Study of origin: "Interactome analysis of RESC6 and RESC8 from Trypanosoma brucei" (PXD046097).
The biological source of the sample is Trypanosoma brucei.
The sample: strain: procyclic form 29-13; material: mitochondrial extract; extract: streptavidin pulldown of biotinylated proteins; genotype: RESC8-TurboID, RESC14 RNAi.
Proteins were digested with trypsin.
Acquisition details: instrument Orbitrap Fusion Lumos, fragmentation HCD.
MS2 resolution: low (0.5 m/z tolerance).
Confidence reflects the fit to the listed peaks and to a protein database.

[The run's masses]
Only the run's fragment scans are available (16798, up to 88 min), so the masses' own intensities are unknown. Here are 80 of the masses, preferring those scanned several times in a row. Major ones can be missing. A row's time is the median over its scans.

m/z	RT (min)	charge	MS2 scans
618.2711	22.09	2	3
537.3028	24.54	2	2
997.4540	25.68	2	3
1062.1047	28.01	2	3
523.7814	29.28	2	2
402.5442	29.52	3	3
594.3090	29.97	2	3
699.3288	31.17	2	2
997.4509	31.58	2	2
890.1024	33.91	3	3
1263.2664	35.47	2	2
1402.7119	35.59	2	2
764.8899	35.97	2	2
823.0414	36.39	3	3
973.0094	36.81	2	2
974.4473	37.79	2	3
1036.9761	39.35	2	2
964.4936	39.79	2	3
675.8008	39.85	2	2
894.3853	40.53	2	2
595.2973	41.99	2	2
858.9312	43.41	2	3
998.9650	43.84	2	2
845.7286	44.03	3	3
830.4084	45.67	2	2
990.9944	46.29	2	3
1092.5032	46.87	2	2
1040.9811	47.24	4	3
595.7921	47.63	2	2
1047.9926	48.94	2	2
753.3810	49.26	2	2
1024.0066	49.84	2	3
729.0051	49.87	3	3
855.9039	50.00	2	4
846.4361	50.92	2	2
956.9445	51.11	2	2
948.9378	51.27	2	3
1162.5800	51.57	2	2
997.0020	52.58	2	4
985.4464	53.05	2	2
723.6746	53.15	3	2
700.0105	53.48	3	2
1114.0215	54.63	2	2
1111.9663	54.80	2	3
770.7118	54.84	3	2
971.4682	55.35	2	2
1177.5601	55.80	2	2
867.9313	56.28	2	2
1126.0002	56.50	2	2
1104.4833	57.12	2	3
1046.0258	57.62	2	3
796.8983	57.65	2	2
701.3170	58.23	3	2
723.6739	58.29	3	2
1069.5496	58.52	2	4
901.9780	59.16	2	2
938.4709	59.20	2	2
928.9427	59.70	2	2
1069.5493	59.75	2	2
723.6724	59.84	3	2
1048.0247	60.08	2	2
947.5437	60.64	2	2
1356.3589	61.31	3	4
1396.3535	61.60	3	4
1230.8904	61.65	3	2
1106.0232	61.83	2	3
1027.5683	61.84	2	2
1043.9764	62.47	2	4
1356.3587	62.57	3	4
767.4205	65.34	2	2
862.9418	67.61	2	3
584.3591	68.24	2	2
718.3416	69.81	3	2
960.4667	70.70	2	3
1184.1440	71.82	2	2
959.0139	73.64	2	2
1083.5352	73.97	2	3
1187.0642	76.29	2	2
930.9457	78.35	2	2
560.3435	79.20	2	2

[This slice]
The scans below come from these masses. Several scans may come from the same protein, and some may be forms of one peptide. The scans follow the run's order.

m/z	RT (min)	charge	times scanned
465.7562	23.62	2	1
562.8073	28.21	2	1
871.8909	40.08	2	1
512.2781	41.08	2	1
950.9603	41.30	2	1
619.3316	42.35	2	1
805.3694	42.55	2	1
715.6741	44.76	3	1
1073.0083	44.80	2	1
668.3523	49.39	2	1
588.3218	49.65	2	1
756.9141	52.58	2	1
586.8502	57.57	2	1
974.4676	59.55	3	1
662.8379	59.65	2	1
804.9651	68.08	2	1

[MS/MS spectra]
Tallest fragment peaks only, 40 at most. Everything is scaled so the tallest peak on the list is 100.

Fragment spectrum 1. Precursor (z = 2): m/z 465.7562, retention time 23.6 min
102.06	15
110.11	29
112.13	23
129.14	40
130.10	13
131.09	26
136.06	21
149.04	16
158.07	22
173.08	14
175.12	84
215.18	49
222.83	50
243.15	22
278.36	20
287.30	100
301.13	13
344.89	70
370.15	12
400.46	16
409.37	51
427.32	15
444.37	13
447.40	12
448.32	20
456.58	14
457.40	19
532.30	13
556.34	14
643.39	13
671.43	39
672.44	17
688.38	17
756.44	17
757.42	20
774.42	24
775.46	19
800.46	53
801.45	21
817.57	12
Fragment assignments:
| m/z | ion |
|---|---|
| 175.12 | y(1) +R |
| 444.37 | y(3) +RL |
| 688.38 | y(5) +ED |
| 344.89 | y(5)^2 |
| 801.45 | y(6) +I |
| 243.15 | b(2) +EI |
| 643.39 | b(5) +EDR |
| 756.44 | b(6) +L |
| 158.07 | y(1)-17 |
| 427.32 | y(3)-17 |
| 102.06 | a(1) |
| 215.18 | a(2) |
ID: EIEDRLR (80%)

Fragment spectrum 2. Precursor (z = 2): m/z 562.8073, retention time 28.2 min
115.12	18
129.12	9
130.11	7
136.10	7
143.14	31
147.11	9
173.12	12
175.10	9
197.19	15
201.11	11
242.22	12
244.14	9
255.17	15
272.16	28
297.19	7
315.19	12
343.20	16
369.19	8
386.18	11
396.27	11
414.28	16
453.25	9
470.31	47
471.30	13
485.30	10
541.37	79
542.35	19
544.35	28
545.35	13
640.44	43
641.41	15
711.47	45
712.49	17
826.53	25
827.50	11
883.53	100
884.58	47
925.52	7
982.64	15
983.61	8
Fragment assignments:
| m/z | ion |
|---|---|
| 175.10 | y(1) +R |
| 272.16 | y(2) +P |
| 470.31 | y(4) +PT |
| 541.37 | y(5) +A |
| 640.44 | y(6) +V |
| 711.47 | y(7) +A |
| 826.53 | y(8) +D |
| 883.53 | y(9) +G |
| 982.64 | y(10) +V |
| 143.14 | b(2) +AA |
| 242.22 | b(3) +V |
| 414.28 | b(5) +GD |
| 485.30 | b(6) +A |
| 255.17 | y(2)-17 |
| 453.25 | y(4)-17 |
| 396.27 | b(5)-18 |
| 115.12 | a(2) |
| 386.18 | a(5) |
| 471.30 | y(4) iso1 |
| 542.35 | y(5) iso1 |
| 641.41 | y(6) iso1 |
| 712.49 | y(7) iso1 |
| 827.50 | y(8) iso1 |
| 884.58 | y(9) iso1 |
| 983.61 | y(10) iso1 |
ID: AAVGDAVAPTPR (99%)
Protein: Uncharacterized protein (Tb07.5F10.840, Q57UM3)

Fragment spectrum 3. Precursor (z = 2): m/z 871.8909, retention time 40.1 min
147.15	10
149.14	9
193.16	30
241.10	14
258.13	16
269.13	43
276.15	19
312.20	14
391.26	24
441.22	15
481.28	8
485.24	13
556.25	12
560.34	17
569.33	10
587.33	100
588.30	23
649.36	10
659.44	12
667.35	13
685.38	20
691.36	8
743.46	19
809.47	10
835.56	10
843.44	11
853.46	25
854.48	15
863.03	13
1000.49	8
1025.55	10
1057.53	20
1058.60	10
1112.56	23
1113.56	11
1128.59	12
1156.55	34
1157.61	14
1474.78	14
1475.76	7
Fragment assignments:
| m/z | ion |
|---|---|
| 147.15 | y(1) +K |
| 276.15 | y(2) +E |
| 391.26 | y(3) +D |
| 587.33 | y(5) +PV |
| 743.46 | y(7) +GV |
| 1058.60 | y(9) +WE |
| 1474.78 | y(13) |
| 269.13 | b(2) +HM |
| 485.24 | b(4) +TD |
| 556.25 | b(5) +A |
| 685.38 | b(6) +E |
| 1000.49 | b(8) +WE |
| 1057.53 | b(9) +G |
| 1156.55 | b(10) +V |
| 258.13 | y(2)-18 |
| 569.33 | y(5)-18 |
| 667.35 | b(6)-18 |
| 853.46 | b(7)-18 |
| 241.10 | a(2) |
| 843.44 | a(7) |
| 863.03 | parent-18^2 |
| 588.30 | y(5) iso1 |
| 1157.61 | b(10) iso1 |
| 1475.76 | y(13) iso1 |
ID: HMTDAEWEGVPVDEK (99%)
Protein: Kinteoplast poly(A) polymerase complex 1 subunit (Tb11.01.7510, Q381K1)

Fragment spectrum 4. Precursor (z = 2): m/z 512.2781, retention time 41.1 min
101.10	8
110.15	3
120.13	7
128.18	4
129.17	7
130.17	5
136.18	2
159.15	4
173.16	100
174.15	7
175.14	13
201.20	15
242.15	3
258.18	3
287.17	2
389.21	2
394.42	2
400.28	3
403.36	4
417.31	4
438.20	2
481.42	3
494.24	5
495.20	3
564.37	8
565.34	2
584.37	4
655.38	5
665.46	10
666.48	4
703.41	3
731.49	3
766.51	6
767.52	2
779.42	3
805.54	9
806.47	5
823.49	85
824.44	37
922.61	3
Fragment assignments:
| m/z | ion |
|---|---|
| 175.14 | y(1) +R |
| 417.31 | y(3) +LE |
| 564.37 | y(4) +F |
| 665.46 | y(5) +T |
| 766.51 | y(6) +T |
| 823.49 | y(7) +G |
| 922.61 | y(8) +V |
| 201.20 | b(2) +TV |
| 258.18 | b(3) +G |
| 287.17 | y(2)-17 |
| 400.28 | y(3)-17 |
| 805.54 | y(7)-18 |
| 173.16 | a(2) |
| 120.13 | F immonium |
| 565.34 | y(4) iso1 |
| 666.48 | y(5) iso1 |
| 767.52 | y(6) iso1 |
| 824.44 | y(7) iso1 |
ID: TVGTTFLER (99%)
Protein: Uncharacterized protein (Tb07.5F10.840, Q57UM3)

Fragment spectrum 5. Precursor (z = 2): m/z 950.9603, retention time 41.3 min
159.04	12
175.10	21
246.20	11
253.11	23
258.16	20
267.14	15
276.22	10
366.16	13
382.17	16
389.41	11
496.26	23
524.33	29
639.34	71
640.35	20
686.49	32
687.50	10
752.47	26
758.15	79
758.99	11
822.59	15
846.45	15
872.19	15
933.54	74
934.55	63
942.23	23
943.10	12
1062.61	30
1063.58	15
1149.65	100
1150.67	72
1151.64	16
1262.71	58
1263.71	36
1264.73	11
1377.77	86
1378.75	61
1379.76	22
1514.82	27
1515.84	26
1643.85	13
Fragment assignments:
| m/z | ion |
|---|---|
| 175.10 | y(1) +R |
| 276.22 | y(2) +T |
| 389.41 | y(3) +L |
| 686.49 | y(6) +PSL |
| 846.45 | y(7) +C[Carbamidomethyl] |
| 933.54 | y(8) +S |
| 1062.61 | y(9) +E |
| 1149.65 | y(10) +S |
| 1262.71 | y(11) +I |
| 1377.77 | y(12) +D |
| 1514.82 | y(13) +H |
| 758.15 | y(13)^2 |
| 1643.85 | y(14) +E |
| 822.59 | y(14)^2 |
| 872.19 | y(15)^2 +V |
| 159.04 | b(2) +SA |
| 258.16 | b(3) +V |
| 524.33 | b(5) +EH |
| 639.34 | b(6) +D |
| 752.47 | b(7) +I |
| 496.26 | a(5) |
| 942.23 | parent-18^2 |
| 640.35 | b(6) iso1 |
| 687.50 | y(6) iso1 |
| 1063.58 | y(9) iso1 |
| 1150.67 | y(10) iso1 |
| 1263.71 | y(11) iso1 |
| 1378.75 | y(12) iso1 |
| 1515.84 | y(13) iso1 |
ID: SAVEHDISESC[Carbamidomethyl]PSLLTR (99%)
Protein: Uncharacterized protein (Tb07.5F10.840, Q57UM3)

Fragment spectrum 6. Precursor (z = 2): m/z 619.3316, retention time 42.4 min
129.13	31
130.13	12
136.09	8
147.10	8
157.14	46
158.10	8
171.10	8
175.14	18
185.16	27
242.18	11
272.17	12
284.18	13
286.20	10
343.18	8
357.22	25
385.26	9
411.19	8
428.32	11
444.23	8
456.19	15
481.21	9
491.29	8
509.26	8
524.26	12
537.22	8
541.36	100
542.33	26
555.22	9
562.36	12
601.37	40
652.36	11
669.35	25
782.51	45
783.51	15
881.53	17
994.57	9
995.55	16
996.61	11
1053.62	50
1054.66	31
Fragment assignments:
| m/z | ion |
|---|---|
| 175.14 | y(1) +R |
| 444.23 | y(4) +GPD |
| 541.36 | y(5) +P |
| 669.35 | y(6) +Q |
| 782.51 | y(7) +L |
| 881.53 | y(8) +V |
| 1053.62 | y(10) +GD |
| 185.16 | b(2) +AL |
| 242.18 | b(3) +G |
| 357.22 | b(4) +D |
| 456.19 | b(5) +V |
| 272.17 | y(2)-18 |
| 524.26 | y(5)-17 |
| 652.36 | y(6)-17 |
| 157.14 | a(2) |
| 428.32 | a(5) |
| 542.33 | y(5) iso1 |
| 783.51 | y(7) iso1 |
| 1054.66 | y(10) iso1 |
ID: ALGDVLQPGPDR (99%)
Protein: Uncharacterized protein (Tb07.5F10.840, Q57UM3)

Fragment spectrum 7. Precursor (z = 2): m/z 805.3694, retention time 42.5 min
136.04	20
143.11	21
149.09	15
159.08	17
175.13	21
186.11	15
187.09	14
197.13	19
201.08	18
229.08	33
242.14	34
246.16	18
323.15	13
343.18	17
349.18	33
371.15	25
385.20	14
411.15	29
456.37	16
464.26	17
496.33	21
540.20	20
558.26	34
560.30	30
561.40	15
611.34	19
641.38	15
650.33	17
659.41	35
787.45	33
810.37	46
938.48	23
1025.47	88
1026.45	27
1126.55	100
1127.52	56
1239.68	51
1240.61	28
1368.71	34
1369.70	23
Fragment assignments:
| m/z | ion |
|---|---|
| 175.13 | y(1) +R |
| 349.18 | y(3) +SS |
| 464.26 | y(4) +D |
| 650.33 | y(5) +W |
| 810.37 | y(6) +C[Carbamidomethyl] |
| 938.48 | y(7) +Q |
| 1025.47 | y(8) +S |
| 1126.55 | y(9) +T |
| 1239.68 | y(10) +L |
| 1368.71 | y(11) +E |
| 143.11 | b(2) +AA |
| 242.14 | b(3) +V |
| 371.15 | b(4) +E |
| 611.34 | y(10)-18^2 |
| 343.18 | a(4) |
| 456.37 | a(5) |
| 159.08 | W immonium |
| 1026.45 | y(8) iso1 |
| 1127.52 | y(9) iso1 |
| 1240.61 | y(10) iso1 |
| 1369.70 | y(11) iso1 |
ID: AAVELTSQC[Carbamidomethyl]WDSSR (99%)
Protein: Mitochondrial processing peptidase alpha subunit, putative (Tb11.02.1480, Q386B6)

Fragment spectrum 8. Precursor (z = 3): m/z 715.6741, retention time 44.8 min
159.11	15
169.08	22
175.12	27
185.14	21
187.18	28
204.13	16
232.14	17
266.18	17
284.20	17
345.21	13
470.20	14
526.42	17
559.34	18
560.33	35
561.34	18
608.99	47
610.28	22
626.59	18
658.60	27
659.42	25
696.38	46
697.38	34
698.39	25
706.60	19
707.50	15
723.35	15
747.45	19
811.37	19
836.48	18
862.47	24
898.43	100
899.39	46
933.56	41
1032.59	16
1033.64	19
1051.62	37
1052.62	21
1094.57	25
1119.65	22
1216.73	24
Fragment assignments:
| m/z | ion |
|---|---|
| 175.12 | y(1) +R |
| 696.38 | y(6) |
| 811.37 | y(7) +D |
| 898.43 | y(8) +S |
| 1094.57 | y(10) +PV |
| 232.14 | b(2) +C[Carbamidomethyl]A |
| 345.21 | b(3) +I |
| 610.28 | b(6) +AGH |
| 723.35 | b(7) +L |
| 836.48 | b(8) +I |
| 1051.62 | b(10) +TN |
| 526.42 | b(10)^2 |
| 1033.64 | b(10)-18 |
| 204.13 | a(2) |
| 899.39 | y(8) iso1 |
| 1052.62 | b(10) iso1 |
ID: C[Carbamidomethyl]AIAGHLITNPVSDGGEYDR (99%)
Protein: Uncharacterized protein (Tb07.5F10.840, Q57UM3)

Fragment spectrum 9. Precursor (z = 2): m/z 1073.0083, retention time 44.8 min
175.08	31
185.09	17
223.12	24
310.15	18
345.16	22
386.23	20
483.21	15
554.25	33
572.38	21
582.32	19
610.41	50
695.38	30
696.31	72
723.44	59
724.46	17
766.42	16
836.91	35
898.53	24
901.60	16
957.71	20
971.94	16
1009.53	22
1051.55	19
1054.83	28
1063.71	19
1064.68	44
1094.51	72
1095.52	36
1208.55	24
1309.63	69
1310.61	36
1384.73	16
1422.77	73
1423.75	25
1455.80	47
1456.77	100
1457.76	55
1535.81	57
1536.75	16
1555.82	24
The same neutral mass as scan 8, in a different charge state and at about the same time. The peaks in common include that scan's b(3), b(6), b(7), b(10), y(1), y(6), y(8) and y(10).
Fragment assignments:
| m/z | ion |
|---|---|
| 175.08 | y(1) +R |
| 582.32 | y(4) +EYD |
| 696.31 | y(6) +GG |
| 898.53 | y(8) +SD |
| 1094.51 | y(10) +PV |
| 1208.55 | y(11) +N |
| 1309.63 | y(12) +T |
| 1422.77 | y(13) +I |
| 1535.81 | y(14) +L |
| 836.91 | y(15)^2 +H |
| 957.71 | y(18)^2 +IAG |
| 345.16 | b(3) +C[Carbamidomethyl]AI |
| 610.41 | b(6) +AGH |
| 723.44 | b(7) +L |
| 1051.55 | b(10) +ITN |
| 695.38 | a(7) |
| 724.46 | b(7) iso1 |
| 1095.52 | y(10) iso1 |
| 1310.61 | y(12) iso1 |
| 1423.75 | y(13) iso1 |
| 1536.75 | y(14) iso1 |
ID: C[Carbamidomethyl]AIAGHLITNPVSDGGEYDR (99%)
Protein: Uncharacterized protein (Tb07.5F10.840, Q57UM3)

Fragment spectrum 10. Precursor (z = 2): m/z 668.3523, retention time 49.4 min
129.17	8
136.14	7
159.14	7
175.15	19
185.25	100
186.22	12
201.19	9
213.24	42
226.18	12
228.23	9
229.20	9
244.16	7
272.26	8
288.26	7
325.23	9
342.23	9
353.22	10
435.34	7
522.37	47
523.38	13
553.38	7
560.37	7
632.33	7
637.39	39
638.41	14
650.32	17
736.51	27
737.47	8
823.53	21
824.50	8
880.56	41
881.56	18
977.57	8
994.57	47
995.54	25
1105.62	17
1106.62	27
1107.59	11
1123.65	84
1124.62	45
Fragment assignments:
| m/z | ion |
|---|---|
| 175.15 | y(1) +R |
| 288.26 | y(2) +L |
| 435.34 | y(3) +F |
| 522.37 | y(4) +S |
| 637.39 | y(5) +D |
| 736.51 | y(6) +V |
| 823.53 | y(7) +S |
| 880.56 | y(8) +G |
| 994.57 | y(9) +N |
| 1123.65 | y(10) +E |
| 213.24 | b(2) +LV |
| 342.23 | b(3) +E |
| 977.57 | y(9)-17 |
| 1105.62 | y(10)-18 |
| 1106.62 | y(10)-17 |
| 553.38 | y(10)-18^2 |
| 325.23 | b(3)-17 |
| 185.25 | a(2) |
| 523.38 | y(4) iso1 |
| 638.41 | y(5) iso1 |
| 737.47 | y(6) iso1 |
| 824.50 | y(7) iso1 |
| 881.56 | y(8) iso1 |
| 995.54 | y(9) iso1 |
| 1107.59 | y(10)-17 iso1 |
| 1124.62 | y(10) iso1 |
ID: LVENGSVDSFLR (99%)
Protein: Uncharacterized protein (Tb07.5F10.840, Q57UM3)

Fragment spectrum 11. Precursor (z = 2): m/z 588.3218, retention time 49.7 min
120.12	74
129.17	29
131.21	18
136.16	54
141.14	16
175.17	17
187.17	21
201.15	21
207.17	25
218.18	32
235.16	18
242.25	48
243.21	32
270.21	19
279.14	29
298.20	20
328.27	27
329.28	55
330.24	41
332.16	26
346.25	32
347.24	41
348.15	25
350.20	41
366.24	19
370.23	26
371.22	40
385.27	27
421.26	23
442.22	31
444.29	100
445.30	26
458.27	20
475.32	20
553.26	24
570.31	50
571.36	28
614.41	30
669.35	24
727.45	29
Fragment assignments:
| m/z | ion |
|---|---|
| 218.18 | y(2) +AK |
| 347.24 | y(3) +E |
| 444.29 | y(4) +P |
| 279.14 | y(5)^2 +I |
| 614.41 | y(6) +G |
| 727.45 | y(7) +I |
| 235.16 | b(2) +FS |
| 350.20 | b(3) +D |
| 129.17 | y(1)-18 |
| 201.15 | y(2)-17 |
| 332.16 | b(3)-18 |
| 207.17 | a(2) |
| 421.26 | a(4) |
| 445.30 | y(4) iso1 |
ID: FSDVIGIPEAK (99%)
Protein: Zinc metallopeptidase, putative (Tb10.05.0230, Q388P7)

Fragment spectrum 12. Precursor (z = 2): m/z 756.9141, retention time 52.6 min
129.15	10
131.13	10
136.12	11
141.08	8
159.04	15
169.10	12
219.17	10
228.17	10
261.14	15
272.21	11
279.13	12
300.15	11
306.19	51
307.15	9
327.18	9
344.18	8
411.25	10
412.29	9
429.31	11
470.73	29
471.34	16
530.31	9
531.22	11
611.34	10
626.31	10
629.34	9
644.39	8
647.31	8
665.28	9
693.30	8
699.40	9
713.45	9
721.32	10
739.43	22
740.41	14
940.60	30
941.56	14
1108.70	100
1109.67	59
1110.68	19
Fragment assignments:
| m/z | ion |
|---|---|
| 272.21 | y(2) +PR |
| 699.40 | y(6) |
| 940.60 | y(9) +PGS |
| 470.73 | y(9)^2 |
| 1108.70 | y(11) +PA |
| 713.45 | y(14)^2 +AFV |
| 159.04 | b(2) +SA |
| 306.19 | b(3) +F |
| 141.08 | b(2)-18 |
| 131.13 | a(2) |
| 941.56 | y(9) iso1 |
| 1109.67 | y(11) iso1 |
ID: SAFVPAPGSSLLNPR (99%)
Protein: Kinteoplast poly(A) polymerase complex 1 subunit (Tb11.01.7510, Q381K1)

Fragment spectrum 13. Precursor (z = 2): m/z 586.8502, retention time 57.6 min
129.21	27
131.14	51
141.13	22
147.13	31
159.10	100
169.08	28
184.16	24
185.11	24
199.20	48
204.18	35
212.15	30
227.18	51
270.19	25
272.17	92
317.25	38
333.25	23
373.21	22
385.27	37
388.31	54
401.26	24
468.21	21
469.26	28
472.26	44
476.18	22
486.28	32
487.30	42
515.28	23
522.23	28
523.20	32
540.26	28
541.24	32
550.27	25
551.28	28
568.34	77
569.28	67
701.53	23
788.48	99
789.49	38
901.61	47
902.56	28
Fragment assignments:
| m/z | ion |
|---|---|
| 147.13 | y(1) +K |
| 204.18 | y(2) +G |
| 317.25 | y(3) +L |
| 388.31 | y(4) +A |
| 487.30 | y(5) +V |
| 701.53 | y(7) +DV |
| 788.48 | y(8) +S |
| 901.61 | y(9) +L |
| 159.10 | b(2) +SA |
| 272.17 | b(3) +L |
| 385.27 | b(4) +L |
| 472.26 | b(5) +S |
| 129.21 | y(1)-18 |
| 469.26 | y(5)-18 |
| 141.13 | b(2)-18 |
| 131.14 | a(2) |
| 789.49 | y(8) iso1 |
| 902.56 | y(9) iso1 |
ID: SALLSDVVALGK (99%)
Protein: Uncharacterized protein (Tb06.26G9.1160, Q586Y6)

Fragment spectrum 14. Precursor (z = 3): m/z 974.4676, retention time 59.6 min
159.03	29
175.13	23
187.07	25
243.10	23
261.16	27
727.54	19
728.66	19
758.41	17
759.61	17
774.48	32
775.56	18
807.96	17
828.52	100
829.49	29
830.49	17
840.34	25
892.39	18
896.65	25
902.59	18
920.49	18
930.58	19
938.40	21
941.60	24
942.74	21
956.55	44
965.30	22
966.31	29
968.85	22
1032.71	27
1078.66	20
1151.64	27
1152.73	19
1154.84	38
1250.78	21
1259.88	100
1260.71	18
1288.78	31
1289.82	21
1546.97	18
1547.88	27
Fragment assignments:
| m/z | ion |
|---|---|
| 175.13 | y(1) +R |
| 828.52 | y(8) |
| 941.60 | y(9) +I |
| 1078.66 | y(10) +H |
| 1288.78 | y(12) +PI |
| 896.65 | y(16)^2 |
| 1032.71 | y(19)^2 +SGQ |
| 1154.84 | y(21)^2 +DE |
| 807.96 | y(22)^3 +L |
| 1259.88 | y(23)^2 +P |
| 187.07 | b(2) +GE |
| 1250.78 | y(23)-18^2 |
| 159.03 | a(2) |
| 968.85 | parent-18^3 |
| 829.49 | y(8) iso1 |
| 1289.82 | y(12) iso1 |
ID: GEGC[Carbamidomethyl]PLDESGQLEC[Carbamidomethyl]TPIHIPVSLAADR (90%)
Protein: Uncharacterized protein (Tb10.26.0530, Q389J8)

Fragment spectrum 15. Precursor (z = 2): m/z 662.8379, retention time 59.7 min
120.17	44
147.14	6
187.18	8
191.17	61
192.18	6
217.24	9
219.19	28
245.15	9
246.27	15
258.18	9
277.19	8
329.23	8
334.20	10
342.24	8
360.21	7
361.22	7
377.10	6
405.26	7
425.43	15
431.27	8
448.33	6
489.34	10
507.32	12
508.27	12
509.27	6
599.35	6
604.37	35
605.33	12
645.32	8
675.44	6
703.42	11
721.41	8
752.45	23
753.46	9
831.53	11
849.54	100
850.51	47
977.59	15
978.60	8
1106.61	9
Fragment assignments:
| m/z | ion |
|---|---|
| 147.14 | y(1) +K |
| 246.27 | y(2) +V |
| 508.27 | y(4) +FD |
| 752.45 | y(6) +PF |
| 849.54 | y(7) +P |
| 425.43 | y(7)^2 |
| 977.59 | y(9) +GA |
| 489.34 | y(9)^2 |
| 1106.61 | y(10) +E |
| 219.19 | b(2) +AF |
| 405.26 | b(4) +EG |
| 831.53 | y(7)-18 |
| 191.17 | a(2) |
| 448.33 | a(5) |
| 120.17 | F immonium |
| 753.46 | y(6) iso1 |
| 850.51 | y(7) iso1 |
| 978.60 | y(9) iso1 |
ID: AFEGAPPFFDVK (99%)
Protein: Uncharacterized protein (Tb07.5F10.840, Q57UM3)

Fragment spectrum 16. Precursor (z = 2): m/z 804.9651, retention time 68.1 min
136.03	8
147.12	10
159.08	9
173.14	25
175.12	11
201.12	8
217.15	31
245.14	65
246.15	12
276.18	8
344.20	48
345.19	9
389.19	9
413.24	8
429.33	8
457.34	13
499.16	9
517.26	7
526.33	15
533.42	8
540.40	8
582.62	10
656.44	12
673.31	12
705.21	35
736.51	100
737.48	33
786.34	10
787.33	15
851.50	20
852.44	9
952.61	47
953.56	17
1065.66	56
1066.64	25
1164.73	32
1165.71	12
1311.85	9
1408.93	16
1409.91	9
Fragment assignments:
| m/z | ion |
|---|---|
| 175.12 | y(1) +R |
| 276.18 | y(2) +T |
| 389.19 | y(3) +I |
| 736.51 | y(6) +PLH |
| 851.50 | y(7) +D |
| 952.61 | y(8) +T |
| 1065.66 | y(9) +L |
| 533.42 | y(9)^2 |
| 1164.73 | y(10) +V |
| 1311.85 | y(11) +F |
| 656.44 | y(11)^2 |
| 1408.93 | y(12) +P |
| 705.21 | y(12)^2 |
| 201.12 | b(2) +SI |
| 173.14 | a(2) |
| 526.33 | y(4) or b(5)-18 |
| 737.48 | y(6) iso1 |
| 852.44 | y(7) iso1 |
| 953.56 | y(8) iso1 |
| 1066.64 | y(9) iso1 |
| 1165.71 | y(10) iso1 |
| 1409.91 | y(12) iso1 |
ID: SIPFVLTDPLHITR (99%)
Protein: Uncharacterized protein (Tb07.5F10.840, Q57UM3)

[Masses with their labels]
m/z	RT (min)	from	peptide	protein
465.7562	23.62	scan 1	EIEDRLR (uncertain)	-
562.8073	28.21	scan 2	AAVGDAVAPTPR	Tb07.5F10.840
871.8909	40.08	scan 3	HMTDAEWEGVPVDEK	Kinteoplast poly(A) polymerase complex 1 subunit (Q381K1)
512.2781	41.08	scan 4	TVGTTFLER	Tb07.5F10.840
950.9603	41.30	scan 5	SAVEHDISESC[Carbamidomethyl]PSLLTR	Tb07.5F10.840
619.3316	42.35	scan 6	ALGDVLQPGPDR	Tb07.5F10.840
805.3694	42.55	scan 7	AAVELTSQC[Carbamidomethyl]WDSSR	Mitochondrial processing peptidase alpha subunit, putative (Q386B6)
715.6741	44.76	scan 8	C[Carbamidomethyl]AIAGHLITNPVSDGGEYDR	Tb07.5F10.840
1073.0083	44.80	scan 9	C[Carbamidomethyl]AIAGHLITNPVSDGGEYDR	Tb07.5F10.840
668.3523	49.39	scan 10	LVENGSVDSFLR	Tb07.5F10.840
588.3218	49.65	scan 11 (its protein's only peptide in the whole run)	FSDVIGIPEAK	Zinc metallopeptidase, putative (Q388P7) (rests on one peptide)
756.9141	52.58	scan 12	SAFVPAPGSSLLNPR	Kinteoplast poly(A) polymerase complex 1 subunit (Q381K1)
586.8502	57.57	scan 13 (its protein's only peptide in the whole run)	SALLSDVVALGK	Uncharacterized protein (Q586Y6) (rests on one peptide)
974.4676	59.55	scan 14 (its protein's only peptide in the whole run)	GEGC[Carbamidomethyl]PLDESGQLEC[Carbamidomethyl]TPIHIPVSLAADR	Uncharacterized protein (Q389J8) (rests on one peptide)
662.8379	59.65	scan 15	AFEGAPPFFDVK	Tb07.5F10.840
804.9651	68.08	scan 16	SIPFVLTDPLHITR	Tb07.5F10.840

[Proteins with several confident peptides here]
- Scans 2, 4, 5, 6, 8, 9, 10, 15 and 16: 8 peptides of Uncharacterized protein (Tb07.5F10.840, Q57UM3). These scans cover residues 424-461, 674-685, 813-824, 1147-1160, 1272-1283 and 1419-1438 of its 1452 residues.
- Scans 3 and 12: 2 peptides of Kinteoplast poly(A) polymerase complex 1 subunit (Tb11.01.7510, Q381K1). These scans cover residues 11-25 and 87-101 of its 754 residues.